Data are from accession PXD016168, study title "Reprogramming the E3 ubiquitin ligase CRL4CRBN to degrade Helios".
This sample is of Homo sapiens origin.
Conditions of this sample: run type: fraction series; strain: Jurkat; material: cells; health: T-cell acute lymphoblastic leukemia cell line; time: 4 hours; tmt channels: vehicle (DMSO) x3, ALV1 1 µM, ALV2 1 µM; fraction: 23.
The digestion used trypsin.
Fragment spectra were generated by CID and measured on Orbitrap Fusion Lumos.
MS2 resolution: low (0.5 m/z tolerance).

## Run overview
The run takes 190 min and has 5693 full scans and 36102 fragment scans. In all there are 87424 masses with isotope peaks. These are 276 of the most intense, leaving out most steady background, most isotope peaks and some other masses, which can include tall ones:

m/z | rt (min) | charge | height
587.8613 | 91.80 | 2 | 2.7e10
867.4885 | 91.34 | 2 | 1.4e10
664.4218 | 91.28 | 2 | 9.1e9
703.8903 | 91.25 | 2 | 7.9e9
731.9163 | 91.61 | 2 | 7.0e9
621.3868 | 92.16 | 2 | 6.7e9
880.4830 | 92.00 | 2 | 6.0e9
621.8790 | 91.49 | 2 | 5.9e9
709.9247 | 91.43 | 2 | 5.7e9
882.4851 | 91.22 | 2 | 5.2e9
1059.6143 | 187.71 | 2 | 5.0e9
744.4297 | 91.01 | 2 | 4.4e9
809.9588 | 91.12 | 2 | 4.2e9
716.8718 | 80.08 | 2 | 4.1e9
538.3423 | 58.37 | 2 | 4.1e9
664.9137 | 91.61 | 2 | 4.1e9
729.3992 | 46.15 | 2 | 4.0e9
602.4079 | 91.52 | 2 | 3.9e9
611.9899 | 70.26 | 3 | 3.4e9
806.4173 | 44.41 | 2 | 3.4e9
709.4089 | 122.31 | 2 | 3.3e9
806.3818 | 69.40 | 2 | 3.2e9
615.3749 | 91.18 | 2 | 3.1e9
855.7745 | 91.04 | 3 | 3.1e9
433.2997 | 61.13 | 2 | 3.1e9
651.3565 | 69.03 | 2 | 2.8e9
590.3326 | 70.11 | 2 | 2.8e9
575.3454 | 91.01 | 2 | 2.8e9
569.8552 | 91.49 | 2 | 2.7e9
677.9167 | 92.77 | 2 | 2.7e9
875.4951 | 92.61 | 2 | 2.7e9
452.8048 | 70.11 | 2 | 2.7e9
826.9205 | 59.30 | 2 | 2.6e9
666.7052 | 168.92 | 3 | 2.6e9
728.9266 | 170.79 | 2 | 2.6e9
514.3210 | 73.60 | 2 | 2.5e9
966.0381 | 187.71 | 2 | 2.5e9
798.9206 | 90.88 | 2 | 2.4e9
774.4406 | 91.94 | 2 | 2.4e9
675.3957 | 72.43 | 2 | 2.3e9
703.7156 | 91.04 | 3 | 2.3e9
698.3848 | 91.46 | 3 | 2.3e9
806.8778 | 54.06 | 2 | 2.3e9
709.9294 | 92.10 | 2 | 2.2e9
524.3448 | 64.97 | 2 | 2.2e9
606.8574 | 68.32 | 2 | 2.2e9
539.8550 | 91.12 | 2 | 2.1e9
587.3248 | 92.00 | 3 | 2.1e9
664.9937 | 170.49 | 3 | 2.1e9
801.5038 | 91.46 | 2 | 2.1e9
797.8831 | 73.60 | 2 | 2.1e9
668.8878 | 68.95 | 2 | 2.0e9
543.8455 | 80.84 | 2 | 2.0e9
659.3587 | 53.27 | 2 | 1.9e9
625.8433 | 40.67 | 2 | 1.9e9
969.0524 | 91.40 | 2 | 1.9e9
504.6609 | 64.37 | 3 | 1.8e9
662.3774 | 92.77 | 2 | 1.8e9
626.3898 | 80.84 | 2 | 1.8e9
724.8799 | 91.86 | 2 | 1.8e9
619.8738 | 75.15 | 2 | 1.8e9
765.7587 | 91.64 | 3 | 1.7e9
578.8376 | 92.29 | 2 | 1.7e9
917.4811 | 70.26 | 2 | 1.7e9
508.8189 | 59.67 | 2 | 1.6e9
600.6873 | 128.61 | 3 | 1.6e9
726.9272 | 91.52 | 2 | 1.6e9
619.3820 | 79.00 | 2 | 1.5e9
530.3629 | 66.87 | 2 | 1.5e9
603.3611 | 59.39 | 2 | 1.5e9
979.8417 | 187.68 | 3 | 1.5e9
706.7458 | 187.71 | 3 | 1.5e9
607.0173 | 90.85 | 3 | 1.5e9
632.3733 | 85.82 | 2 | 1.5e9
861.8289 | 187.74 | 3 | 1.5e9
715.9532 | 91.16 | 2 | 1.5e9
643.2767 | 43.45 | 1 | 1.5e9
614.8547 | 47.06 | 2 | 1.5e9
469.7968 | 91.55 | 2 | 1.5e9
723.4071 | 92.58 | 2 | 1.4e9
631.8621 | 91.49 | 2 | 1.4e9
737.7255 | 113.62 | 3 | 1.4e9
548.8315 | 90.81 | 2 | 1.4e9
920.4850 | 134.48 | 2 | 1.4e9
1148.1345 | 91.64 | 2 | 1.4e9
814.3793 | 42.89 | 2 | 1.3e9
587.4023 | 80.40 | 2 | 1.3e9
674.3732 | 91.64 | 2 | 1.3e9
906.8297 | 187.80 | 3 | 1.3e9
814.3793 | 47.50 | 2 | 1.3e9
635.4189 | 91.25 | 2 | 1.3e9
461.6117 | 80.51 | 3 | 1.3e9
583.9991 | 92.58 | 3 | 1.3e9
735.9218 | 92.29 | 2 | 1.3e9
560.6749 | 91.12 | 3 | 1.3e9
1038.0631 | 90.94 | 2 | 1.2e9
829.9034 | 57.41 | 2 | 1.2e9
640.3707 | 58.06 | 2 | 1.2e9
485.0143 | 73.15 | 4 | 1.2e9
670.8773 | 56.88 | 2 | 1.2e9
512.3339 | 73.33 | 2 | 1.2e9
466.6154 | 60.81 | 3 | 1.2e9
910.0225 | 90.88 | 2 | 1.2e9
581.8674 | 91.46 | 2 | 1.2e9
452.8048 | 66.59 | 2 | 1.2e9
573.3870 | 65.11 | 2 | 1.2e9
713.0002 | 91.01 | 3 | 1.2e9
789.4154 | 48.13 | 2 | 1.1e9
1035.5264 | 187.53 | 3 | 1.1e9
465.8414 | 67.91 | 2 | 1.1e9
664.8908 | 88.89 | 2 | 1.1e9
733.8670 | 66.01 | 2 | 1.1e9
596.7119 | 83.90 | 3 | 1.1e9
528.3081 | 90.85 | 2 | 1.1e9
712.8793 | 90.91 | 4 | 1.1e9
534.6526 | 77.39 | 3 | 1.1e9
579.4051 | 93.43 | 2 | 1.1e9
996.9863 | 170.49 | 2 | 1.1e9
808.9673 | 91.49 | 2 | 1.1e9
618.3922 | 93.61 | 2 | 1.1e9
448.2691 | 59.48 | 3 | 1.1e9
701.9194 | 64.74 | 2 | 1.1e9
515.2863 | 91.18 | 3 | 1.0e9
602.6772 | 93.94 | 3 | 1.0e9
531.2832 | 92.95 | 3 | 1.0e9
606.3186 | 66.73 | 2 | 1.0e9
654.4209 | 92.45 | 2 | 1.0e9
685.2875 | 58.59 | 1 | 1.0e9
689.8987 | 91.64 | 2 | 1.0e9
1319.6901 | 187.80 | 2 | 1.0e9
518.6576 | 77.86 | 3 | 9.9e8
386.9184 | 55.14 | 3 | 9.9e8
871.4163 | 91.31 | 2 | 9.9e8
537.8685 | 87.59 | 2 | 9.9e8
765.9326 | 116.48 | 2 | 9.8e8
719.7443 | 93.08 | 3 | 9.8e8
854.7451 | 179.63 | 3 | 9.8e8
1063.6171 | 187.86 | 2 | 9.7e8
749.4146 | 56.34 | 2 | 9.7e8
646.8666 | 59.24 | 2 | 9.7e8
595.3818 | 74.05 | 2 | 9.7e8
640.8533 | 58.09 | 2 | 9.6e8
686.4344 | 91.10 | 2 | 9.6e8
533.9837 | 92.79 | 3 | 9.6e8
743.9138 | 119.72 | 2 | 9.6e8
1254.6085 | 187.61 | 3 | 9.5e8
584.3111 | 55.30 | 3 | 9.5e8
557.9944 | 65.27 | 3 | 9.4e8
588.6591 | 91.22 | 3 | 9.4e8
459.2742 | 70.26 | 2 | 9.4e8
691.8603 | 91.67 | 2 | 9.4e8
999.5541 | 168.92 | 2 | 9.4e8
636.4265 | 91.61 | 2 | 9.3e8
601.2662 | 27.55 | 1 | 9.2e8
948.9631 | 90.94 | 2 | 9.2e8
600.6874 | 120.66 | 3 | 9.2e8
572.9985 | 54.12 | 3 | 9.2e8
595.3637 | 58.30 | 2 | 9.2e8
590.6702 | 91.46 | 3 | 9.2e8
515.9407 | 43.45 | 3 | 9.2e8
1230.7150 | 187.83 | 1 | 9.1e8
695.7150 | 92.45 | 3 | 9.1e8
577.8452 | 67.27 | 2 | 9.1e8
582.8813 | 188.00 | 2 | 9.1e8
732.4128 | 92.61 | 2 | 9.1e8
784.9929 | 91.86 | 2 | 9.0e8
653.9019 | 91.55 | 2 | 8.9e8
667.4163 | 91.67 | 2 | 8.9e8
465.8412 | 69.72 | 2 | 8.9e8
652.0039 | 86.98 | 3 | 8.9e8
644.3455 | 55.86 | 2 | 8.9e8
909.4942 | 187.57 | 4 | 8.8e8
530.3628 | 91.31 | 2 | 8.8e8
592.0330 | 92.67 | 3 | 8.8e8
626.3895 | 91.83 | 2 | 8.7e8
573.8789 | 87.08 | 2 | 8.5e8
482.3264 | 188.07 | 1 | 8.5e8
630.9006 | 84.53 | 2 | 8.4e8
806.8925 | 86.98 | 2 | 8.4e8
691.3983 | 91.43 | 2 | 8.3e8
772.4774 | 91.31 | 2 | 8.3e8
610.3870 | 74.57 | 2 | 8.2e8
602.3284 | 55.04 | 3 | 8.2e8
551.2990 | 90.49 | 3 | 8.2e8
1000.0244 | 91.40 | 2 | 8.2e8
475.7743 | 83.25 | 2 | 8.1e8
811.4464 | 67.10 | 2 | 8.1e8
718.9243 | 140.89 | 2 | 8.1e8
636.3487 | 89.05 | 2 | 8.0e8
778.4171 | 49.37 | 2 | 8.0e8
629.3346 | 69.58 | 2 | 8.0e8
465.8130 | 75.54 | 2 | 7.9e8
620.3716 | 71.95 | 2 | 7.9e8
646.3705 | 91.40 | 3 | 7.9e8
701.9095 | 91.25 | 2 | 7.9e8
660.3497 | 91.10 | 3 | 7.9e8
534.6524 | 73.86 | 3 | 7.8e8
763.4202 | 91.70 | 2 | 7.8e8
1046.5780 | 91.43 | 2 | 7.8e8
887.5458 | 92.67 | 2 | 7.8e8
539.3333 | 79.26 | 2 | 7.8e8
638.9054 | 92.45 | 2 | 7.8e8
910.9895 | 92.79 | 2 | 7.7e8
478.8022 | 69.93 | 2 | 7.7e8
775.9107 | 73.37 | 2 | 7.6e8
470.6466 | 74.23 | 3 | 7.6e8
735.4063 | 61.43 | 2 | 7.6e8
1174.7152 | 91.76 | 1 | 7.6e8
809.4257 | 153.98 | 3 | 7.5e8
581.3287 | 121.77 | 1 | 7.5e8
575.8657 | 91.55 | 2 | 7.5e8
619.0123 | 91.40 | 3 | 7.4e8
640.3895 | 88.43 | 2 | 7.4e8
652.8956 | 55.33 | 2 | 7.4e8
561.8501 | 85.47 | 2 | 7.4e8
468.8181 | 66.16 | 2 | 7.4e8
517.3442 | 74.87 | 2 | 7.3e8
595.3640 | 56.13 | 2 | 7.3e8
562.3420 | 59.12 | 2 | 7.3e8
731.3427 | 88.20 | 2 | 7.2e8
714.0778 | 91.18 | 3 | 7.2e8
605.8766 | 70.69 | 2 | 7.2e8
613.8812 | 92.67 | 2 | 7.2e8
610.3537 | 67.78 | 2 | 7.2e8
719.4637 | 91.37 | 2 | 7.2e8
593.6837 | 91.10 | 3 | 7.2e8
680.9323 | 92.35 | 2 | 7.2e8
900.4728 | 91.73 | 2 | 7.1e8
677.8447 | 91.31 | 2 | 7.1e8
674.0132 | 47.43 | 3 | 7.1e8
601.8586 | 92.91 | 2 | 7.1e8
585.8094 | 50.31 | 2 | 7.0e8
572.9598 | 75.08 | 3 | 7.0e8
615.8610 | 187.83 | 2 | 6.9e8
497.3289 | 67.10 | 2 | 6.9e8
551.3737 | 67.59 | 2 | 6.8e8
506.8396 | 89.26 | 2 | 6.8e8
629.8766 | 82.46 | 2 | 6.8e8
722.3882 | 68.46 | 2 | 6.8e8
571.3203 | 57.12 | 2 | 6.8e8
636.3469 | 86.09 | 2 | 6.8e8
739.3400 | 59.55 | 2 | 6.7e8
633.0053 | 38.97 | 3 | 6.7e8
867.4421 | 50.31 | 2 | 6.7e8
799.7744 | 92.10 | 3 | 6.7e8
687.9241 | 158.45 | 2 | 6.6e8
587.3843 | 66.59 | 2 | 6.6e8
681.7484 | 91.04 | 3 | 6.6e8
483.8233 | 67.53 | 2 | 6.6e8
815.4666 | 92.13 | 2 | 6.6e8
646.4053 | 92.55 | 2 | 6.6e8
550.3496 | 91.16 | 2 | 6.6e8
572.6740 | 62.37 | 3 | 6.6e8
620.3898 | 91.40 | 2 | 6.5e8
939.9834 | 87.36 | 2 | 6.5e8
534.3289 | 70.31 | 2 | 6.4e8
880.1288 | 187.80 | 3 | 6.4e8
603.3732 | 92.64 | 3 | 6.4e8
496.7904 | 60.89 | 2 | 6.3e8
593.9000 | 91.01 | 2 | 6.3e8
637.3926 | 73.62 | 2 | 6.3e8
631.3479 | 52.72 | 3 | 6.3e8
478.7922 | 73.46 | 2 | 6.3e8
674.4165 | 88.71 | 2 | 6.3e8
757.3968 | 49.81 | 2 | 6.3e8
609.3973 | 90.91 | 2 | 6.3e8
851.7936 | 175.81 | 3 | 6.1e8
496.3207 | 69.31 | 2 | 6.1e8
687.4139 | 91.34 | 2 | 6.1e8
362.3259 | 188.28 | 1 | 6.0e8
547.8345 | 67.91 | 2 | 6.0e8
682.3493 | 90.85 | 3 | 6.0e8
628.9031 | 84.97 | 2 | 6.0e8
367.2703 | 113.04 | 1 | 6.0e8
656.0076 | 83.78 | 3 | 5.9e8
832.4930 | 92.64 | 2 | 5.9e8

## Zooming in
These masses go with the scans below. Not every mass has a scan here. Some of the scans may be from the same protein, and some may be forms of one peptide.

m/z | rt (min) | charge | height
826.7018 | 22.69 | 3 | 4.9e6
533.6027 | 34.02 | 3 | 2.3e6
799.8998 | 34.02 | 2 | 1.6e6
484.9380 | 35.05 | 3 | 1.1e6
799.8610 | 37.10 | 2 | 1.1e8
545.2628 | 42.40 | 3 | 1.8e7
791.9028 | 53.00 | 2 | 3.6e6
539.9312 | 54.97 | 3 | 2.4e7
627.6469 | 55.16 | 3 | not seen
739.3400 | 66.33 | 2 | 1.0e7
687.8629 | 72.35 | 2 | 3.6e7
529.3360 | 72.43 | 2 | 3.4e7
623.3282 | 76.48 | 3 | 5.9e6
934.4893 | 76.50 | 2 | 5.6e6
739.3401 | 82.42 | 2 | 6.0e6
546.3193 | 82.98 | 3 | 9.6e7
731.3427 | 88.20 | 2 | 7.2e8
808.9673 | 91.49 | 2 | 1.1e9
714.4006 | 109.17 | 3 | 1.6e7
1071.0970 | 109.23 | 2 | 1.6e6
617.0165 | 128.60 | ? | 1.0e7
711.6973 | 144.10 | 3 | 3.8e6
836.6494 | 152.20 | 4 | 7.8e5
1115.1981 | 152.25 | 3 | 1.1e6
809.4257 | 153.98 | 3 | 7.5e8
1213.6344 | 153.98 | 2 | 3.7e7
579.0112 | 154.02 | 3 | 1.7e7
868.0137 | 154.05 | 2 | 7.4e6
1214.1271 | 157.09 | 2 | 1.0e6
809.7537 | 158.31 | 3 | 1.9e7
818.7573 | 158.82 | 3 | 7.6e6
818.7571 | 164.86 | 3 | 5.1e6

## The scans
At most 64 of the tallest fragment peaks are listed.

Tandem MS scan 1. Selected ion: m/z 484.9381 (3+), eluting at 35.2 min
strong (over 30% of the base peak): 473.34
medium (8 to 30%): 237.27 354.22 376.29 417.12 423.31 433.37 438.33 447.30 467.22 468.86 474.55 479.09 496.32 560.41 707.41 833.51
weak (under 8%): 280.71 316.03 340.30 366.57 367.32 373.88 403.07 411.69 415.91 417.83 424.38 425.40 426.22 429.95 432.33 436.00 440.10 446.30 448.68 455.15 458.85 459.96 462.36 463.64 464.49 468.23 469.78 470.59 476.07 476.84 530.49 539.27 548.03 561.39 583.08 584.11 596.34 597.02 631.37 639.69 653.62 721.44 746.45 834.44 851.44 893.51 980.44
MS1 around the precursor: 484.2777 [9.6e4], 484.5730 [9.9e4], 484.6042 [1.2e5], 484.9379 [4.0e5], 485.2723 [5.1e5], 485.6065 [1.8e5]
Candidate peptides:
1. (+229.16)-HQ(+0.98)PNWSPK(+229.16): fairly confident, 95%
From: Adenosine deaminase (ADA, P00813)
Matched peaks: 237.27 y(2) 2+ | 280.71 y(3) 2+ | 354.22 b(4) 2+ | 367.32 b(1) | 373.88 y(4) 2+ | 376.29 y(1) | 438.33 b(5)-H2O 2+ | 447.30 b(5) 2+ | 473.34 y(2) | 496.32 b(2) | 539.27 b(7) 2+ | 560.41 y(3) | 561.39 y(3) iso1 | 707.41 b(4) | 746.45 y(4) | 893.51 b(5) | 980.44 b(6)

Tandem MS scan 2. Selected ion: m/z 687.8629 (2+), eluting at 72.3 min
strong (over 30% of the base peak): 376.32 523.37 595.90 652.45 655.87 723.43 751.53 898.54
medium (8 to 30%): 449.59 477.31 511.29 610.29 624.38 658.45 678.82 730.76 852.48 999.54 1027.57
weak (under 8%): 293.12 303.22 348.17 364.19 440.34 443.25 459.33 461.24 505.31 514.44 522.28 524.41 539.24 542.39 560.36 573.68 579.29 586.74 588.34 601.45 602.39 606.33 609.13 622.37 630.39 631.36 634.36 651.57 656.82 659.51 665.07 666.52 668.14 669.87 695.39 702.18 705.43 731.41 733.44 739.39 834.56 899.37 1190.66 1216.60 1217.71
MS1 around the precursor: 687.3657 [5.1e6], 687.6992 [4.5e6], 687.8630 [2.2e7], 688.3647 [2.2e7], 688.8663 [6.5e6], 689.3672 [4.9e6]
Candidate peptides:
1. IAYEFVEM(+15.99)K(+229.16): confident, 99%
From: Adenosine deaminase (ADA, P00813)
Matched peaks: 348.17 b(3) | 376.32 y(1) | 459.33 b(4)-H2O | 477.31 b(4) | 514.44 y(6) 2+ | 523.37 y(2) | 524.41 y(2) iso1 | 595.90 y(7) 2+ | 606.33 b(5)-H2O | 624.38 b(5) | 631.36 y(8) 2+ | 634.36 y(3)-H2O | 652.45 y(3) | 678.82 precursor-H2O 2+ | 695.39 a(6) | 705.43 b(6)-H2O | 723.43 b(6) | 733.44 y(4)-H2O | 751.53 y(4) | 834.56 b(7)-H2O | 852.48 b(7) | 898.54 y(5) | 899.37 y(5) iso1 | 999.54 b(8) | 1027.57 y(6) | 1190.66 y(7)

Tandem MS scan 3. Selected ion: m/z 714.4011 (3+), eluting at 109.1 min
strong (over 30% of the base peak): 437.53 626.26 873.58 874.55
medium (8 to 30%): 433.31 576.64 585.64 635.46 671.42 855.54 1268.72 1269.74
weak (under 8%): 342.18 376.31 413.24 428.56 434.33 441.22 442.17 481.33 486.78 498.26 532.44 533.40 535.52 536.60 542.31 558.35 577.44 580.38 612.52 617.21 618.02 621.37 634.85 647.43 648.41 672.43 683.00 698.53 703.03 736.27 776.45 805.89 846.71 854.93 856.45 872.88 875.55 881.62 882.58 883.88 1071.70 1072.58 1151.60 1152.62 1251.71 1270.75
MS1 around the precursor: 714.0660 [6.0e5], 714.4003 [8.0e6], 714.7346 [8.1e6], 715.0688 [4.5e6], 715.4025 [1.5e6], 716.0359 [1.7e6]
Candidate peptides:
1. (+229.16)-NDVLPLSNSVPEDVGK(+229.16): confident, 99%
From: Small glutamine-rich tetratricopeptide repeat-containing protein beta (SGTB, Q96EQ0)
Matched peaks: 376.31 y(1) | 433.31 y(2) | 434.33 y(2) iso1 | 437.53 y(6) 2+ | 441.22 b(2)-H2O | 442.17 b(2)-H2O iso1 | 532.44 y(3) | 533.40 y(3) iso1 | 576.64 b(9)-H2O 2+ | 585.64 b(9) 2+ | 626.26 b(10)-H2O 2+ | 634.85 b(10) 2+ | 647.43 y(4) | 648.41 y(4) iso1 | 671.42 b(4) | 672.43 b(4) iso1 | 854.93 b(14) 2+ | 873.58 y(6) | 1152.62 b(9)-NH3 | 1268.72 b(10)

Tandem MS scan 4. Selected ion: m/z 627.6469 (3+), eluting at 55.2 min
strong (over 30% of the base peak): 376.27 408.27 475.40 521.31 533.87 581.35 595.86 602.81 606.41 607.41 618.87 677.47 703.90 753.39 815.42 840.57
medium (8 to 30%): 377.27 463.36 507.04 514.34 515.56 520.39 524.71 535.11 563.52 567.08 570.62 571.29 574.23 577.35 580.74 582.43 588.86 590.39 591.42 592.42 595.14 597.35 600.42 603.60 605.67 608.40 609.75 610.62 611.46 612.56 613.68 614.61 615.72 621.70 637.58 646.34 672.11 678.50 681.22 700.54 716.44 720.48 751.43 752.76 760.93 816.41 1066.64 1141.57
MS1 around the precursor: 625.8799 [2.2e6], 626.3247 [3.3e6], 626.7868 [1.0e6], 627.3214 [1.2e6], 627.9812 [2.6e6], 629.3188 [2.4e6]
Candidate peptides:
1. (+229.16)-M(+15.99)HWDPEYSDVK(+229.16): confident, 99%
From: CCR4-NOT transcription complex subunit 6-like (CNOT6L, Q96LI5) (or a close relative)
Matched peaks: 376.27 y(1) | 408.27 b(4) 2+ | 475.40 y(2) | 514.34 b(2) | 521.31 b(6) 2+ | 533.87 y(7) 2+ | 590.39 y(3) | 602.81 b(7) 2+ | 621.70 precursor-H2O 3+ | 646.34 b(8) 2+ | 677.47 y(4) | 678.50 y(4) iso1 | 700.54 b(3) | 703.90 b(9) 2+ | 815.42 b(4) | 816.41 b(4) iso1 | 840.57 y(5) | 1066.64 y(7)

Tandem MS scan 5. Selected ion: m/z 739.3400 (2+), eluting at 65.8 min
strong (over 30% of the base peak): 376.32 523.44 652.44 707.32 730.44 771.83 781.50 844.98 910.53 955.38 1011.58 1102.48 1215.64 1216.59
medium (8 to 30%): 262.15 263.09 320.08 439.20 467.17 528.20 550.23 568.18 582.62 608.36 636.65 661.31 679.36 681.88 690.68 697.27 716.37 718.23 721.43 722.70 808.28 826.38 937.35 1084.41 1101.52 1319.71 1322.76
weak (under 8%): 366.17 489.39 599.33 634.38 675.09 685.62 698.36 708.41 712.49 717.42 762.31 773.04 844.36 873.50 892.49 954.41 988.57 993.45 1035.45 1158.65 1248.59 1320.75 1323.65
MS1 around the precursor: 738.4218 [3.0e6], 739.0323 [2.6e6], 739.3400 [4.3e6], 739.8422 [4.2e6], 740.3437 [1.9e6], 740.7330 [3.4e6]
Candidate peptides:
1. DM(+15.99)GFTEEEFK(+229.16): confident, 99%
From: Adenosine deaminase (ADA, P00813)
Matched peaks: 263.09 b(2) | 320.08 b(3) | 376.32 y(1) | 439.20 a(4) | 467.17 b(4) | 523.44 y(2) | 550.23 b(5)-H2O | 568.18 b(5) | 599.33 y(8)-H2O 2+ | 608.36 y(8) 2+ | 634.38 y(3)-H2O | 652.44 y(3) | 679.36 b(6)-H2O | 681.88 y(9) 2+ | 697.27 b(6) | 698.36 b(6) iso1 | 730.44 precursor-H2O 2+ | 781.50 y(4) | 808.28 b(7)-H2O | 826.38 b(7) | 892.49 y(5)-H2O | 910.53 y(5) | 937.35 b(8)-H2O | 955.38 b(8) | 993.45 y(6)-H2O | 1011.58 y(6) | 1084.41 b(9)-H2O | 1102.48 b(9) | 1158.65 y(7) | 1215.64 y(8)

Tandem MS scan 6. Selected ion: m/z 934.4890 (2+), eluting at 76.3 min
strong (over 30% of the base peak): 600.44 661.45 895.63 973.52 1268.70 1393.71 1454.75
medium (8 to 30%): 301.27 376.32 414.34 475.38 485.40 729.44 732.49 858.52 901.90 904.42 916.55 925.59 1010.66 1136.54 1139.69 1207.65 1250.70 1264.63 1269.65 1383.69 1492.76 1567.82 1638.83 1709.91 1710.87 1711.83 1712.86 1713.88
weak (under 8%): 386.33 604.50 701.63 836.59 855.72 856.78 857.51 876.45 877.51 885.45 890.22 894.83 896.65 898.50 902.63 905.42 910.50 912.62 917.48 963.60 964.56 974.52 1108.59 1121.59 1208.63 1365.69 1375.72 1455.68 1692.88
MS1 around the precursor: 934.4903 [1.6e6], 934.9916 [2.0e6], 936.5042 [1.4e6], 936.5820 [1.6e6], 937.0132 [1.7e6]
Candidate peptides:
1. (+229.16)-AIADEEDYAGEVK(+229.16): confident, 99%
From: Protein disulfide-isomerase A4 (PDIA4, P13667)
Matched peaks: 301.27 b(1) | 376.32 y(1) | 386.33 a(2) | 414.34 b(2) | 475.38 y(2) | 485.40 b(3) | 600.44 b(4) | 604.50 y(3) | 661.45 y(4) | 729.44 b(5) | 732.49 y(5) | 858.52 b(6) | 895.63 y(6) | 896.65 y(6) iso1 | 925.59 precursor-H2O 2+ | 973.52 b(7) | 974.52 b(7) iso1 | 1010.66 y(7) | 1108.59 a(8) | 1121.59 y(8)-H2O | 1136.54 b(8) | 1139.69 y(8) | 1207.65 b(9) | 1208.63 b(9) iso1 | 1250.70 y(9)-H2O | 1264.63 b(10) | 1268.70 y(9) | 1269.65 y(9) iso1 | 1375.72 b(11)-H2O | 1383.69 y(10) | 1393.71 b(11) | 1454.75 y(11) | 1455.68 y(11) iso1 | 1492.76 b(12) | 1567.82 y(12)

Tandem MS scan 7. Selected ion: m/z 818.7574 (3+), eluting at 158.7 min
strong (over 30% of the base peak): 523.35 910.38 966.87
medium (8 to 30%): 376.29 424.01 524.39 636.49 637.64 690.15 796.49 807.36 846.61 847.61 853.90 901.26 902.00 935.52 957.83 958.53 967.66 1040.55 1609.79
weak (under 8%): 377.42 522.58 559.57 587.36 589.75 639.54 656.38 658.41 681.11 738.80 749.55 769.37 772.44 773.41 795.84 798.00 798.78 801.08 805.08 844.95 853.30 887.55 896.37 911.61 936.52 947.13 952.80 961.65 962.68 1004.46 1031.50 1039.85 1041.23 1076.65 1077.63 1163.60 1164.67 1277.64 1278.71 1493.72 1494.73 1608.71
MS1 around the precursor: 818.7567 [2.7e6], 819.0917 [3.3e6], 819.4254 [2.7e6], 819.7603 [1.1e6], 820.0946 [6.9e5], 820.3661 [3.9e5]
Candidate peptides:
1. (+229.16)-NDQANYS(+27.99)LNTDDPLIFK(+229.16): leaning, 80%
From: Adenosine deaminase (ADA, P00813), if the peptide is right
Matched peaks: 376.29 y(1) | 377.42 y(1) iso1 | 424.01 y(5) 2+ | 523.35 y(2) | 524.39 y(2) iso1 | 587.36 b(3) | 636.49 y(3) | 637.64 y(3) iso1 | 639.54 b(9) 2+ | 658.41 b(4) | 690.15 b(10) 2+ | 749.55 y(4) | 772.44 b(5) | 795.84 b(12)-H2O 2+ | 805.08 b(12) 2+ | 846.61 y(5) | 910.38 b(14) 2+ | 935.52 b(6) | 936.52 b(6) iso1 | 961.65 y(6) | 966.87 b(15) 2+ | 1076.65 y(7) | 1163.60 b(8) | 1164.67 b(8) iso1 | 1277.64 b(9) | 1493.72 b(11) | 1494.73 b(11) iso1 | 1608.71 b(12)

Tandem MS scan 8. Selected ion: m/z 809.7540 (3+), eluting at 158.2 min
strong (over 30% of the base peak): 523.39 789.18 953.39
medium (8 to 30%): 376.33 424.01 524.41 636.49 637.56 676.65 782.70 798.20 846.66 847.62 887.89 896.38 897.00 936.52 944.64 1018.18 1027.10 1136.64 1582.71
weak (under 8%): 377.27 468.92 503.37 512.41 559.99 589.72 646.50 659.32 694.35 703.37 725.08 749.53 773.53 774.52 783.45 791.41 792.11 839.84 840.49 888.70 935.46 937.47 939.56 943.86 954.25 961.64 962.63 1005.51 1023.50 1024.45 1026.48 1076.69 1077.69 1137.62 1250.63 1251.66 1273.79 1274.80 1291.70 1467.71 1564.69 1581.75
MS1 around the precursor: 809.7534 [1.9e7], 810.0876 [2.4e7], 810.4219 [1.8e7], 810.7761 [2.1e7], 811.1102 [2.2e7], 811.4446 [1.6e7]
Candidate peptides:
1. (+229.16)-N(+0.98)DQANYSLNTDDPLIFK(+229.16): tentative, 55%
2. (+229.16)-NDQ(+0.98)ANYSLNTDDPLIFK(+229.16): doubtful, 30%
3. (+229.16)-NDQAN(+0.98)YSLNTDDPLIFK(+229.16): doubtful, 10%
From: Adenosine deaminase (ADA, P00813)
Matched peaks, taking the likeliest candidate: 376.33 y(1) | 377.27 y(1) iso1 | 424.01 y(5) 2+ | 523.39 y(2) | 524.41 y(2) iso1 | 559.99 b(8)-H2O 2+ | 636.49 y(3) | 646.50 y(9) 2+ | 659.32 b(4) | 676.65 b(10) 2+ | 725.08 b(11)-H2O 2+ | 749.53 y(4) | 773.53 b(5) | 774.52 b(5) iso1 | 782.70 b(12)-H2O 2+ | 791.41 b(12) 2+ | 839.84 b(13) 2+ | 846.66 y(5) | 896.38 b(14) 2+ | 936.52 b(6) | 937.47 b(6) iso1 | 944.64 y(6)-NH3 | 953.39 b(15) 2+ | 961.64 y(6) | 962.63 y(6) iso1 | 1005.51 b(7)-H2O | 1023.50 b(7) | 1026.48 b(16) 2+ | 1076.69 y(7) | 1136.64 b(8) | 1137.62 b(8) iso1 | 1250.63 b(9) | 1273.79 y(9)-H2O | 1274.80 y(9)-NH3 | 1291.70 y(9) | 1564.69 b(12)-NH3 | 1581.75 b(12)

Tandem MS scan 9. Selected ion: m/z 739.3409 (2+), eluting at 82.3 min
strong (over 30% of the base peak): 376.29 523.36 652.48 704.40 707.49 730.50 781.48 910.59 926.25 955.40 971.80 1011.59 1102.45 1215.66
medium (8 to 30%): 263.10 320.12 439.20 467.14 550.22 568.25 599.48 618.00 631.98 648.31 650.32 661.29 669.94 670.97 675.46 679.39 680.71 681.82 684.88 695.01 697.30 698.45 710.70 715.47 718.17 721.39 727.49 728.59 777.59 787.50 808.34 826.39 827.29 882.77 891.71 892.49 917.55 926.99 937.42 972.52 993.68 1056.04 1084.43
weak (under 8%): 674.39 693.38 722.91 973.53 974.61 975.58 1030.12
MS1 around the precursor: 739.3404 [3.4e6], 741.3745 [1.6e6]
Same precursor as scan 5, but 17 min later. Shared peaks include that scan's b(9), y(1), y(2), y(3), y(4), y(5), y(6) and y(8).
Candidate peptides:
1. DM(+15.99)GFTEEEFK(+229.16): confident, 99%
From: Adenosine deaminase (ADA, P00813)
Matched peaks: 263.10 b(2) | 320.12 b(3) | 376.29 y(1) | 439.20 a(4) | 467.14 b(4) | 523.36 y(2) | 550.22 b(5)-H2O | 568.25 b(5) | 652.48 y(3) | 697.30 b(6) | 698.45 b(6) iso1 | 730.50 precursor-H2O 2+ | 781.48 y(4) | 808.34 b(7)-H2O | 826.39 b(7) | 827.29 b(7) iso1 | 910.59 y(5) | 937.42 b(8)-H2O | 955.40 b(8) | 1011.59 y(6) | 1084.43 b(9)-H2O | 1102.45 b(9) | 1215.66 y(8)

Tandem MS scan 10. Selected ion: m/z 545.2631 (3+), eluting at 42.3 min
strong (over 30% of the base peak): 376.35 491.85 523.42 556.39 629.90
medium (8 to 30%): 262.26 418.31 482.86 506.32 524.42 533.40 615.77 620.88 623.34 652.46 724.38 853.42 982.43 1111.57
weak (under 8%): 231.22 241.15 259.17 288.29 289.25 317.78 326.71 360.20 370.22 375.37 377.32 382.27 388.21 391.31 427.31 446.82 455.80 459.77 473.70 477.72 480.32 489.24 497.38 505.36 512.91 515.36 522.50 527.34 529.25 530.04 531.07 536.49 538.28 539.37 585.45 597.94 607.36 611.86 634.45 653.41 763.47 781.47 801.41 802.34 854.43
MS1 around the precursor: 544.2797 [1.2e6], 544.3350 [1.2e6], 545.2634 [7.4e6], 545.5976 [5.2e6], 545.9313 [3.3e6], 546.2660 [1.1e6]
Compared with scan 9, this peptide measures about 156.10 Da heavier. Recurring here: scan 9's y(1), y(2), y(3) and y(4). Shifted by that mass: that scan's b(4) to 623.34 (b(5) here), b(5) to 724.38 (b(6) here), b(6) to 853.42 (b(7) here), b(7) to 982.43 (b(8) here), b(8) to 1111.57 (b(9) here).
Candidate peptides:
1. RDM(+15.99)GFTEEEFK(+229.16): confident, 99%
From: Adenosine deaminase (ADA, P00813)
Matched peaks: 262.26 y(2) 2+ | 326.71 y(3) 2+ | 376.35 y(1) | 377.32 y(1) iso1 | 418.31 b(7)-H2O 2+ | 427.31 b(7) 2+ | 455.80 y(5) 2+ | 482.86 b(8)-H2O 2+ | 491.85 b(8) 2+ | 505.36 y(2)-H2O | 506.32 y(6) 2+ | 523.42 y(2) | 524.42 y(2) iso1 | 556.39 b(9) 2+ | 620.88 b(10)-H2O 2+ | 623.34 b(5) | 629.90 b(10) 2+ | 634.45 y(3)-H2O | 652.46 y(3) | 653.41 y(3) iso1 | 724.38 b(6) | 763.47 y(4)-H2O | 781.47 y(4) | 853.42 b(7) | 854.43 b(7) iso1 | 982.43 b(8) | 1111.57 b(9)

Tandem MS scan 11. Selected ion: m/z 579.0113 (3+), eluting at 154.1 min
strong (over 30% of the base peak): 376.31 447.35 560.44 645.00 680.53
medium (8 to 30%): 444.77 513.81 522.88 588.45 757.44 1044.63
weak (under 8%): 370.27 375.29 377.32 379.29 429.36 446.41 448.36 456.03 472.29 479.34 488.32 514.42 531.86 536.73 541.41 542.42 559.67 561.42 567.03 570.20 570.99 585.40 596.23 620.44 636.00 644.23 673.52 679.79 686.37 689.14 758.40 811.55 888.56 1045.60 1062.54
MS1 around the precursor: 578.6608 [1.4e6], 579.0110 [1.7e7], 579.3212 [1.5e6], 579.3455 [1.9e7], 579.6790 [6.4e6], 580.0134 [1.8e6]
Candidate peptides:
1. (+229.16)-FPERESSILAK(+229.16): confident, 99%
From: AP-2 complex subunit alpha-1 (AP2A1, O95782) (or a close relative)
Matched peaks: 376.31 y(1) | 377.32 b(1) | 429.36 y(2)-H2O | 444.77 b(5) 2+ | 447.35 y(2) | 448.36 y(2) iso1 | 488.32 b(6) 2+ | 522.88 b(7)-H2O 2+ | 531.86 b(7) 2+ | 542.42 y(3)-H2O | 560.44 y(3) | 561.42 y(3) iso1 | 567.03 y(8) 2+ | 588.45 b(8) 2+ | 645.00 b(9) 2+ | 673.52 y(4) | 888.56 b(5) | 1044.63 b(7)-H2O | 1062.54 b(7)

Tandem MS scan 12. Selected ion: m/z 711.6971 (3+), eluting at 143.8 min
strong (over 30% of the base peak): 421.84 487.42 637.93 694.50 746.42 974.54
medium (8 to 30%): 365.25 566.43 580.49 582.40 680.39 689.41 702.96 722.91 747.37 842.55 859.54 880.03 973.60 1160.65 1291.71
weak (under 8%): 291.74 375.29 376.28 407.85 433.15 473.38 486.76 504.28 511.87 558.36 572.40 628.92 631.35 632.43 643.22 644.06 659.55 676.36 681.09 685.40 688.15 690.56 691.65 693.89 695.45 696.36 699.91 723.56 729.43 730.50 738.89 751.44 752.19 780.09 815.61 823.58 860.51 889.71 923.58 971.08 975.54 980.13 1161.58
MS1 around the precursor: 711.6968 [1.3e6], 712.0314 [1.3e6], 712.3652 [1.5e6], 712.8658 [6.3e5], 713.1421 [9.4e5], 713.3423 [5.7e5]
Candidate peptides:
1. (+229.16)-NTHFLMWDIGGQESLR: confident, 99%
From: ADP-ribosylation factor-like protein 5B (ARL5B, Q96KC2)
Matched peaks: 291.74 b(3) 2+ | 365.25 b(4) 2+ | 375.29 y(3) | 421.84 b(5) 2+ | 487.42 b(6) 2+ | 504.28 y(4) | 580.49 b(7) 2+ | 582.40 b(3) | 628.92 b(8)-H2O 2+ | 632.43 y(5) | 637.93 b(8) 2+ | 689.41 y(6) | 690.56 y(6) iso1 | 694.50 b(9) 2+ | 702.96 y(12) 2+ | 722.91 b(10) 2+ | 746.42 y(7) | 747.37 y(7) iso1 | 751.44 b(11) 2+ | 815.61 b(12) 2+ | 842.55 b(5) | 859.54 y(8) | 860.51 y(8) iso1 | 880.03 b(13) 2+ | 923.58 b(14) 2+ | 971.08 b(15)-H2O 2+ | 973.60 b(6) | 974.54 y(9) | 975.54 y(9) iso1 | 980.13 b(15) 2+ | 1160.65 y(10) | 1161.58 y(10) iso1 | 1291.71 y(11)

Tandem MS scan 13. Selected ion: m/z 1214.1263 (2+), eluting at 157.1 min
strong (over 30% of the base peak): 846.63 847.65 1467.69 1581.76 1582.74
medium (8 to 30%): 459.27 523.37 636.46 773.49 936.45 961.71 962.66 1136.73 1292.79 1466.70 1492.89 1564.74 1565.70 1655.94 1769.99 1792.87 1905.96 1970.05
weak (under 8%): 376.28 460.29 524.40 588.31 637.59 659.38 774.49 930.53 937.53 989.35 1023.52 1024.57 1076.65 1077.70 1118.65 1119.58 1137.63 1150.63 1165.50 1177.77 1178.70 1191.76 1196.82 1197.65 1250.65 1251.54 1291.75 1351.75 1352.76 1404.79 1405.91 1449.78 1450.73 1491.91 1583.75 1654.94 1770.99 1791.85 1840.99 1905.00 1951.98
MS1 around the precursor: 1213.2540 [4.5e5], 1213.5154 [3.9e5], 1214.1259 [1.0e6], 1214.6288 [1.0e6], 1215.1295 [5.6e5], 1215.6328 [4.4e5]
Candidate peptides:
1. (+229.16)-NDQ(+0.98)ANYSLNTDDPLIFK(+229.16): tentative, 50%
2. (+229.16)-NDQAN(+0.98)YSLNTDDPLIFK(+229.16): doubtful, 25%
3. (+229.16)-N(+0.98)DQANYSLNTDDPLIFK(+229.16): doubtful, 20%
From: Adenosine deaminase (ADA, P00813)
Matched peaks, taking the likeliest candidate: 376.28 y(1) | 459.27 b(2) | 460.29 b(2) iso1 | 523.37 y(2) | 524.40 y(2) iso1 | 588.31 b(3) | 636.46 y(3) | 637.59 y(3) iso1 | 659.38 b(4) | 773.49 b(5) | 774.49 b(5) iso1 | 846.63 y(5) | 936.45 b(6) | 937.53 b(6) iso1 | 961.71 y(6) | 1023.52 b(7) | 1024.57 b(7) iso1 | 1076.65 y(7) | 1118.65 b(8)-H2O | 1119.58 b(8)-NH3 | 1136.73 b(8) | 1137.63 b(8) iso1 | 1177.77 y(8) | 1250.65 b(9) | 1251.54 b(9) iso1 | 1291.75 y(9) | 1351.75 b(10) | 1404.79 y(10) | 1449.78 b(11)-NH3 | 1450.73 b(11)-NH3 iso1 | 1466.70 b(11) | 1491.91 y(11) | 1564.74 b(12)-NH3 | 1565.70 b(12)-NH3 iso1 | 1581.76 b(12) | 1654.94 y(12) | 1791.85 b(14) | 1905.00 b(15) | 1951.98 y(15)-NH3

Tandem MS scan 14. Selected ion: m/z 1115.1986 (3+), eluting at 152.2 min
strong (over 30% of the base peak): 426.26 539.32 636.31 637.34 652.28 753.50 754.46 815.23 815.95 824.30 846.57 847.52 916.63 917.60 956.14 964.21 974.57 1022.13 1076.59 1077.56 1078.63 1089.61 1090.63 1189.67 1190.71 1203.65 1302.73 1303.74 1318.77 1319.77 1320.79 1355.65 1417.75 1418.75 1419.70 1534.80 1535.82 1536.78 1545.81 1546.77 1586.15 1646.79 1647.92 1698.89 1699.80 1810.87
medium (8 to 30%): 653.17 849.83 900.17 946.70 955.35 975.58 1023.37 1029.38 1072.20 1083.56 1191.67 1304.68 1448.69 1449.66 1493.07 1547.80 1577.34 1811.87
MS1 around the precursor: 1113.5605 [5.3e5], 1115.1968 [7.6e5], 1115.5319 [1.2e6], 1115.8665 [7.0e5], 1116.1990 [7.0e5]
Candidate peptides:
1. (+229.16)-MSSTPIQDNVDQTYSEELC(+57.02)YTLINHR: confident, 99%
From: Germinal center-associated signaling and motility protein (GCSAM, Q8N6F7)
Matched peaks: 426.26 y(3) | 539.32 y(4) | 636.31 b(4) | 637.34 b(4) iso1 | 753.50 y(6) | 754.46 y(6) iso1 | 824.30 b(13) 2+ | 846.57 b(6) | 849.83 y(13) 2+ | 900.17 y(14) 2+ | 916.63 y(7) | 955.35 y(15)-H2O 2+ or y(15)-NH3 2+ | 964.21 y(15) 2+ | 974.57 b(7) | 975.58 b(7) iso1 | 1076.59 y(8) | 1089.61 b(8) | 1090.63 b(8) iso1 | 1189.67 y(9) | 1203.65 b(9) | 1302.73 b(10) | 1303.74 b(10) iso1 | 1318.77 y(10) | 1319.77 y(10) iso1 | 1417.75 b(11) | 1448.69 y(24) 2+ | 1534.80 y(12) | 1545.81 b(12) | 1546.77 b(12) iso1 | 1646.79 b(13) | 1647.92 b(13) iso1

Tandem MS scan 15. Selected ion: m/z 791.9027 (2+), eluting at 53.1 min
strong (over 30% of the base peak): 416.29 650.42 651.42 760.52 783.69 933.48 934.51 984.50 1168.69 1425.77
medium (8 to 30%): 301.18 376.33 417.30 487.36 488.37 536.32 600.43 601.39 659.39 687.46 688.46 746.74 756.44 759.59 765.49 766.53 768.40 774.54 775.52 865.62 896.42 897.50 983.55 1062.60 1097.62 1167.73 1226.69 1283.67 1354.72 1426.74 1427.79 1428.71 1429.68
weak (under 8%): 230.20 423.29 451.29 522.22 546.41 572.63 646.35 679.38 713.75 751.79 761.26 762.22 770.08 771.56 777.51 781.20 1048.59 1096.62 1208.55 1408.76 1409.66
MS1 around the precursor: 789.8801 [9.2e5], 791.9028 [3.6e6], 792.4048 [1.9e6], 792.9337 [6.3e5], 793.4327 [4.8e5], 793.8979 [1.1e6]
Candidate peptides:
1. (+229.16)-ADALSMDNC(+57.02)K(+229.16): confident, 99%
From: DnaJ homolog subfamily B member 14 (DNAJB14, Q8TBM8)
Matched peaks: 301.18 b(1) | 376.33 y(1) | 416.29 b(2) | 417.30 b(2) iso1 | 487.36 b(3) | 536.32 y(2) | 600.43 b(4) | 650.42 y(3) | 687.46 b(5) | 765.49 y(4) | 896.42 y(5) | 933.48 b(7) | 983.55 y(6) | 1096.62 y(7) | 1167.73 y(8)

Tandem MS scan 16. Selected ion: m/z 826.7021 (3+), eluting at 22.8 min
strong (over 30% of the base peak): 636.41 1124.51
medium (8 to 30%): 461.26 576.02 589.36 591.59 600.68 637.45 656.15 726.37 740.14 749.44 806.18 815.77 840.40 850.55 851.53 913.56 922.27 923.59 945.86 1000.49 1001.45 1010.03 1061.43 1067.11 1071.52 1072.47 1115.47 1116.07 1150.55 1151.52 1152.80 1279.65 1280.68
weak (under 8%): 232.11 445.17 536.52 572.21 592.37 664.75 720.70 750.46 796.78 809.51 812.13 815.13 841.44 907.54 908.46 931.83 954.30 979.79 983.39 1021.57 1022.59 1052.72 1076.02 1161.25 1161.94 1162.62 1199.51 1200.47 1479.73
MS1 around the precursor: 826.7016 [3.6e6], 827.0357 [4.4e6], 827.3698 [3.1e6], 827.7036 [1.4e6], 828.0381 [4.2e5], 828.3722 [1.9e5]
Candidate peptides:
1. (+229.16)-QYDLTGNEEQAC(+57.02)NHQNN(+0.98)GR: leaning, 80%
2. (+229.16)-QYDLTGNEEQAC(+57.02)NHQN(+0.98)NGR: doubtful, 15%
From: DnaJ homolog subfamily B member 14 (DNAJB14, Q8TBM8)
Matched peaks, taking the likeliest candidate: 232.11 y(2) | 461.26 y(4) | 536.52 y(9) 2+ | 572.21 y(5)-NH3 | 576.02 b(8) 2+ | 589.36 y(5) | 600.68 y(10) 2+ | 636.41 b(3) | 637.45 b(3) iso1 | 664.75 y(11) 2+ | 726.37 y(6) | 740.14 b(11) 2+ | 749.44 b(4) | 750.46 b(4) iso1 | 815.13 y(14) 2+ | 840.40 y(7) | 841.44 y(7) iso1 | 850.55 b(5) | 907.54 b(6) | 908.46 b(6) iso1 | 922.27 y(16) 2+ | 945.86 b(14) 2+ | 983.39 y(8)-NH3 | 1000.49 y(8) | 1021.57 b(7) | 1061.43 y(18) 2+ | 1071.52 y(9) | 1072.47 y(9) iso1 | 1150.55 b(8) | 1152.80 b(18) 2+ | 1199.51 y(10) | 1279.65 b(9)

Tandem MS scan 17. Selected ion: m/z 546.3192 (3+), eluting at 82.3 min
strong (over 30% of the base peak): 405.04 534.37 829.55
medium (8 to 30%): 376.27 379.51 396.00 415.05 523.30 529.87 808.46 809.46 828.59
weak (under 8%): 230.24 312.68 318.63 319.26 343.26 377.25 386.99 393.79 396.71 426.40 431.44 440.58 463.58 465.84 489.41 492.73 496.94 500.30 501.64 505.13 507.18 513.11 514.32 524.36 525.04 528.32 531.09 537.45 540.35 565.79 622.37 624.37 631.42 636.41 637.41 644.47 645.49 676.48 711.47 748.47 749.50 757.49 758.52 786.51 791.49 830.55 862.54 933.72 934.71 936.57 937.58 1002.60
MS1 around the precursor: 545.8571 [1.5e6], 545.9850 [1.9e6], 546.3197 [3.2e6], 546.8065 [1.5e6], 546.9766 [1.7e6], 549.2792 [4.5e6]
Candidate peptides: no confident match

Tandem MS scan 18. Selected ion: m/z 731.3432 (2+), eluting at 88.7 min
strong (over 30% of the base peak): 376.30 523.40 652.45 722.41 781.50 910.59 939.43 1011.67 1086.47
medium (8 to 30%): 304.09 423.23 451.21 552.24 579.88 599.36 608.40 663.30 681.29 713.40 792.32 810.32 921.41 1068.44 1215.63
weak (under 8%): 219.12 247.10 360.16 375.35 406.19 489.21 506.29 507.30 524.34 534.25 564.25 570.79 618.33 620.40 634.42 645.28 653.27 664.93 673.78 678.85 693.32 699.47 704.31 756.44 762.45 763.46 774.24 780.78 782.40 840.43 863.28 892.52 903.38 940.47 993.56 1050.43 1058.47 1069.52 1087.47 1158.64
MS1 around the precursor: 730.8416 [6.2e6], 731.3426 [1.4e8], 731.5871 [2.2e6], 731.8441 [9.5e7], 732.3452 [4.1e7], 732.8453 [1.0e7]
Relative to scan 5, the neutral mass is about 15.99 Da lighter. The peaks in common include scan 5's y(2), y(3), y(4), y(5), y(6), y(7), y(8) and y(8) 2+. Shifted by that mass: scan 5's b(2) to 247.10, b(3) to 304.09, b(4) to 451.21, b(5) to 552.24, b(6) to 681.29.
Candidate peptides:
1. DMGFTEEEFK(+229.16): confident, 99%
From: Adenosine deaminase (ADA, P00813)
Matched peaks: 219.12 a(2) | 247.10 b(2) | 304.09 b(3) | 376.30 y(1) | 423.23 a(4) | 451.21 b(4) | 523.40 y(2) | 534.25 b(5)-H2O | 552.24 b(5) | 570.79 y(7)-H2O 2+ | 579.88 y(7) 2+ | 599.36 y(8)-H2O 2+ | 608.40 y(8) 2+ | 634.42 y(3)-H2O | 652.45 y(3) | 663.30 b(6)-H2O | 673.78 y(9) 2+ | 681.29 b(6) | 722.41 precursor-H2O 2+ | 763.46 y(4)-H2O | 781.50 y(4) | 792.32 b(7)-H2O | 810.32 b(7) | 892.52 y(5)-H2O | 910.59 y(5) | 921.41 b(8)-H2O | 939.43 b(8) | 940.47 b(8) iso1 | 993.56 y(6)-H2O | 1011.67 y(6) | 1068.44 b(9)-H2O | 1069.52 b(9)-H2O iso1 | 1086.47 b(9) | 1087.47 b(9) iso1 | 1158.64 y(7) | 1215.63 y(8)

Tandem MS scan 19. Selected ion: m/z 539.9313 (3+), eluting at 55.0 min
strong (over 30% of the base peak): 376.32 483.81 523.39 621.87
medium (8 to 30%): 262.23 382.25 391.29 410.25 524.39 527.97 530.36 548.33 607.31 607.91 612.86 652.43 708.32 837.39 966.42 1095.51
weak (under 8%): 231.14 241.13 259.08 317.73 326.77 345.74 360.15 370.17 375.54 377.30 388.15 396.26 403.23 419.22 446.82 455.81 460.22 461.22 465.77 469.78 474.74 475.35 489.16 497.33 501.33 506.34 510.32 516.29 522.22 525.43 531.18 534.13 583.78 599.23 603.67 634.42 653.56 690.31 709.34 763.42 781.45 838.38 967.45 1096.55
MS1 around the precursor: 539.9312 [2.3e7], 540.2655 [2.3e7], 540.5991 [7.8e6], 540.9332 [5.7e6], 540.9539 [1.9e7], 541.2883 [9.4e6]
Against scan 10, this peptide measures about 16.00 Da lighter. Recurring here: scan 10's y(1), y(2), y(2) 2+, y(3), y(3) 2+, y(4) and y(5) 2+. Moved by the same mass, divided by the ion's charge: scan 10's b(5) to 607.31, b(6) to 708.32, b(7) to 837.39, b(7) 2+ to 419.22, b(8) to 966.42.
Candidate peptides:
1. RDMGFTEEEFK(+229.16): confident, 99%
From: Adenosine deaminase (ADA, P00813)
Matched peaks: 262.23 y(2) 2+ | 326.77 y(3) 2+ | 345.74 b(6)-H2O 2+ | 376.32 y(1) | 377.30 y(1) iso1 | 391.29 y(4) 2+ | 403.23 b(3) | 410.25 b(7)-H2O 2+ | 419.22 b(7) 2+ | 455.81 y(5) 2+ | 460.22 b(4) | 483.81 b(8) 2+ | 523.39 y(2) | 524.39 y(2) iso1 | 548.33 b(9) 2+ | 607.31 b(5) | 612.86 b(10)-H2O 2+ | 621.87 b(10) 2+ | 634.42 y(3)-H2O | 652.43 y(3) | 653.56 y(3) iso1 | 690.31 b(6)-H2O | 708.32 b(6) | 709.34 b(6) iso1 | 781.45 y(4) | 837.39 b(7) | 838.38 b(7) iso1 | 966.42 b(8) | 967.45 b(8) iso1 | 1095.51 b(9) | 1096.55 b(9) iso1

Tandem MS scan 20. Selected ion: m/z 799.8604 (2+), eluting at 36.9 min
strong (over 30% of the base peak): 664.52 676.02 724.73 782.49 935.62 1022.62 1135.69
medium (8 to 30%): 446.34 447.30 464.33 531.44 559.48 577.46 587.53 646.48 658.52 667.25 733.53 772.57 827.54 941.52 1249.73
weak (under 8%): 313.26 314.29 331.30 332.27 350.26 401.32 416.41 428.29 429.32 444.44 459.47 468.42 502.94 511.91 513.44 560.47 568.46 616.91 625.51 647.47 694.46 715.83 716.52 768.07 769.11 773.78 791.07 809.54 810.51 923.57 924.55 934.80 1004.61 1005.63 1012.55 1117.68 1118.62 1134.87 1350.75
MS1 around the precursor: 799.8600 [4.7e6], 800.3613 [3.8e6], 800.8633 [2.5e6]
Candidate peptides:
1. (+229.16)-NDQANYSLNTDD: confident, 99%
From: Adenosine deaminase (ADA, P00813)
Matched peaks: 350.26 y(3) | 446.34 y(4)-H2O | 459.47 b(2) | 464.33 y(4) | 559.48 a(3) | 577.46 y(5) | 587.53 b(3) | 646.48 y(6)-H2O | 658.52 b(4) | 664.52 y(6) | 772.57 b(5) | 809.54 y(7)-H2O | 827.54 y(7) | 935.62 b(6) | 941.52 y(8) | 1012.55 y(9) | 1022.62 b(7) | 1117.68 b(8)-H2O | 1135.69 b(8) | 1249.73 b(9)

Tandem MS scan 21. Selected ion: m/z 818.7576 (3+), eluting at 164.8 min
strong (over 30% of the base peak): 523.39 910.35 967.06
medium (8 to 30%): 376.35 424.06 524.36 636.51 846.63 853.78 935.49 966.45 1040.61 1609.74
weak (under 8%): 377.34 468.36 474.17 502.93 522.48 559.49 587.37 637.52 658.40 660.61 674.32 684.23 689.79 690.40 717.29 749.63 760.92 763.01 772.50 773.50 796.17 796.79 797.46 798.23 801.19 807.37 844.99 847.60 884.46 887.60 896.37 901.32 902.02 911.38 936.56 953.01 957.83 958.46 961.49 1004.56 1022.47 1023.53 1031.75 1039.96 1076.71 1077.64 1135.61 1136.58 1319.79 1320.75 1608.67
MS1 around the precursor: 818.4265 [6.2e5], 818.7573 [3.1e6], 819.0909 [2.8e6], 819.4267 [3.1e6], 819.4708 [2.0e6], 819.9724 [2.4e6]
Relative to scan 20, the neutral mass is about 855.54 Da heavier. Recurring here: scan 20's b(3), b(4), b(5), b(6), b(7) and b(8). Shifted by that mass: that scan's y(4) to 1319.79 (y(9) here).
Candidate peptides:
1. (+229.16)-NDQANYSLNT(+27.99)DDPLIFK(+229.16): fairly confident, 90%
From: Adenosine deaminase (ADA, P00813)
Matched peaks: 376.35 y(1) | 377.34 y(1) iso1 | 424.06 y(5) 2+ | 523.39 y(2) | 524.36 y(2) iso1 | 587.37 b(3) | 636.51 y(3) | 637.52 y(3) iso1 | 658.40 b(4) | 660.61 y(9) 2+ | 749.63 y(4) | 772.50 b(5) | 773.50 b(5) iso1 | 846.63 y(5) | 847.60 y(5) iso1 | 853.78 b(13) 2+ | 910.35 b(14) 2+ | 935.49 b(6) | 936.56 b(6) iso1 | 966.45 b(15) 2+ | 1004.56 b(7)-H2O | 1022.47 b(7) | 1023.53 b(7) iso1 | 1076.71 y(7) | 1077.64 y(7) iso1 | 1135.61 b(8) | 1319.79 y(9) | 1608.67 b(12)

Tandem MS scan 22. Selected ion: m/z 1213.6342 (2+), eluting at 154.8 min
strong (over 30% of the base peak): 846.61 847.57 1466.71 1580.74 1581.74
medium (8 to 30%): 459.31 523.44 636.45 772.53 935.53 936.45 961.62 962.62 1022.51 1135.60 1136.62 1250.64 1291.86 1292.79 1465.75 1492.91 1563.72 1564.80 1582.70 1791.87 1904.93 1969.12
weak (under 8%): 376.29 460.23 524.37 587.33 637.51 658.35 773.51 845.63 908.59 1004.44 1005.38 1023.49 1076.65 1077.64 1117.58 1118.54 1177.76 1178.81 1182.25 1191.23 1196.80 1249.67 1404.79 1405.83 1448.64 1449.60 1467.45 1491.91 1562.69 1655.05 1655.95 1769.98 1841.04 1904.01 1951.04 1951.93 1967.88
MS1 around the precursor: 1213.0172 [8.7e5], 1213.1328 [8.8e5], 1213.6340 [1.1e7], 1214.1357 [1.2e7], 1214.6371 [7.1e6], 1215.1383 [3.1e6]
Compared with scan 21, this peptide measures about 28.00 Da lighter. Recurring here: scan 21's b(6), b(7), b(8), y(1), y(2), y(3), y(5) and y(7). Shifted by that mass: that scan's b(12) to 1580.74, y(9) to 1291.86.
Candidate peptides:
1. (+229.16)-NDQANYSLNTDDPLIFK(+229.16): confident, 99%
From: Adenosine deaminase (ADA, P00813)
Matched peaks: 376.29 y(1) | 459.31 b(2) | 460.23 b(2) iso1 | 523.44 y(2) | 524.37 y(2) iso1 | 587.33 b(3) | 636.45 y(3) | 637.51 y(3) iso1 | 658.35 b(4) | 772.53 b(5) | 773.51 b(5) iso1 | 846.61 y(5) | 935.53 b(6) | 936.45 b(6) iso1 | 961.62 y(6) | 1004.44 b(7)-H2O | 1005.38 b(7)-NH3 | 1022.51 b(7) | 1023.49 b(7) iso1 | 1076.65 y(7) | 1117.58 b(8)-H2O | 1135.60 b(8) | 1177.76 y(8) | 1249.67 b(9) | 1291.86 y(9) | 1404.79 y(10) | 1448.64 b(11)-NH3 | 1449.60 b(11)-NH3 iso1 | 1465.75 b(11) | 1491.91 y(11) | 1562.69 b(12)-H2O | 1563.72 b(12)-NH3 | 1564.80 b(12)-NH3 iso1 | 1580.74 b(12) | 1655.05 y(12) | 1904.01 b(15) | 1951.04 y(15)-NH3

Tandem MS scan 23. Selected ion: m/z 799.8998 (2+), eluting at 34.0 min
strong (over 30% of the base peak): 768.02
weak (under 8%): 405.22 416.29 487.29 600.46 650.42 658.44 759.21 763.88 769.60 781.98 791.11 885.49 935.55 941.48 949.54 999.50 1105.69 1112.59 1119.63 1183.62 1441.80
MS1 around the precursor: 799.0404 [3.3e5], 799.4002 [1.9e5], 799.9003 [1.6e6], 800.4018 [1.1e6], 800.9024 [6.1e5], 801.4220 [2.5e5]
Compared with scan 15, the neutral mass is about 15.99 Da heavier. Recurring here: that scan's b(2), b(3), b(4) and y(3). Moved by the same mass: that scan's b(7) to 949.54, y(7) to 1112.59, y(8) to 1183.62.
Candidate peptides:
1. (+229.16)-ADALSM(+15.99)DNC(+57.02)K(+229.16): fairly confident, 90%
From: DnaJ homolog subfamily B member 14 (DNAJB14, Q8TBM8)
Matched peaks: 416.29 b(2) | 487.29 b(3) | 600.46 b(4) | 650.42 y(3) | 791.11 precursor-H2O 2+ | 949.54 b(7) | 1112.59 y(7) | 1183.62 y(8)

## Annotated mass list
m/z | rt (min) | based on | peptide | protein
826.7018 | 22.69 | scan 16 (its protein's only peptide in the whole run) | (+229.16)-QYDLTGNEEQAC(+57.02)NHQNN(+0.98)GR (site uncertain) | DNAJB14 (rests on one peptide)
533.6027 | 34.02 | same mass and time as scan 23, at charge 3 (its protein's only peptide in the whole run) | (+229.16)-ADALSM(+15.99)DNC(+57.02)K(+229.16) | DNAJB14 (rests on one peptide)
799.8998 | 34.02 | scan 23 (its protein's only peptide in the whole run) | (+229.16)-ADALSM(+15.99)DNC(+57.02)K(+229.16) | DNAJB14 (rests on one peptide)
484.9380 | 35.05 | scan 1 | (+229.16)-HQ(+0.98)PNWSPK(+229.16) | ADA
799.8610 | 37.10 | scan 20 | (+229.16)-NDQANYSLNTDD | ADA
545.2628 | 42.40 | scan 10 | RDM(+15.99)GFTEEEFK(+229.16) | ADA
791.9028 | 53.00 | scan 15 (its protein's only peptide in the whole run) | (+229.16)-ADALSMDNC(+57.02)K(+229.16) | DNAJB14 (rests on one peptide)
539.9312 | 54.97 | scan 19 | RDMGFTEEEFK(+229.16) | ADA
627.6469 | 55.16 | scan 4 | (+229.16)-M(+15.99)HWDPEYSDVK(+229.16) | CNOT6L (or a close relative)
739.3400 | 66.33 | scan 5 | DM(+15.99)GFTEEEFK(+229.16) | ADA
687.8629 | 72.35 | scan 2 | IAYEFVEM(+15.99)K(+229.16) | ADA
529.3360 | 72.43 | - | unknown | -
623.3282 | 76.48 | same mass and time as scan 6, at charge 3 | (+229.16)-AIADEEDYAGEVK(+229.16) | PDIA4
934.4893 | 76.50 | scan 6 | (+229.16)-AIADEEDYAGEVK(+229.16) | PDIA4
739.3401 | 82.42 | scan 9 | DM(+15.99)GFTEEEFK(+229.16) | ADA
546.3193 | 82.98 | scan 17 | unknown | -
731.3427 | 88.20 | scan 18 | DMGFTEEEFK(+229.16) | ADA
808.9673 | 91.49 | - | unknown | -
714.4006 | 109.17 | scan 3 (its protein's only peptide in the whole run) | (+229.16)-NDVLPLSNSVPEDVGK(+229.16) | SGTB (rests on one peptide)
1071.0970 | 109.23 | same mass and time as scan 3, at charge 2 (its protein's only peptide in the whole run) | (+229.16)-NDVLPLSNSVPEDVGK(+229.16) | SGTB (rests on one peptide)
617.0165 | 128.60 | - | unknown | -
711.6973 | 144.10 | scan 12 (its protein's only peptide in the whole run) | (+229.16)-NTHFLMWDIGGQESLR | ARL5B (rests on one peptide)
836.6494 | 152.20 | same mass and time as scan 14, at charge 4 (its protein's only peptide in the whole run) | (+229.16)-MSSTPIQDNVDQTYSEELC(+57.02)YTLINHR | GCSAM (rests on one peptide)
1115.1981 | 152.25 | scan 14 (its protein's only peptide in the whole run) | (+229.16)-MSSTPIQDNVDQTYSEELC(+57.02)YTLINHR | GCSAM (rests on one peptide)
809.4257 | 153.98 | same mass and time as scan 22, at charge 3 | (+229.16)-NDQANYSLNTDDPLIFK(+229.16) | ADA
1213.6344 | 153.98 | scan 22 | (+229.16)-NDQANYSLNTDDPLIFK(+229.16) | ADA
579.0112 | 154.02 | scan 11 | (+229.16)-FPERESSILAK(+229.16) | AP2A1 (or a close relative)
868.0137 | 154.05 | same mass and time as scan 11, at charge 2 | (+229.16)-FPERESSILAK(+229.16) | AP2A1 (or a close relative)
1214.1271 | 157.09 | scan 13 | (+229.16)-NDQ(+0.98)ANYSLNTDDPLIFK(+229.16) (site uncertain) | ADA
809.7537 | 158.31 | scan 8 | (+229.16)-N(+0.98)DQANYSLNTDDPLIFK(+229.16) (site uncertain) | ADA
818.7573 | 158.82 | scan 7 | (+229.16)-NDQANYS(+27.99)LNTDDPLIFK(+229.16) (uncertain) | ADA, if the peptide is right
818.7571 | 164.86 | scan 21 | (+229.16)-NDQANYSLNT(+27.99)DDPLIFK(+229.16) | ADA

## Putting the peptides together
- Scans 1, 2, 5, 8, 9, 10, 13, 18, 19, 20, 21 and 22: 6 peptides of Adenosine deaminase (ADA, P00813). These scans cover residues 82-90, 157-164, 285-301 and 313-323 of its 363 residues. Scan 7 may belong here too.
- Scans 15, 16 and 23: 2 peptides of DnaJ homolog subfamily B member 14 (DNAJB14, Q8TBM8). These scans cover residues 167-185 and 358-367 of its 379 residues.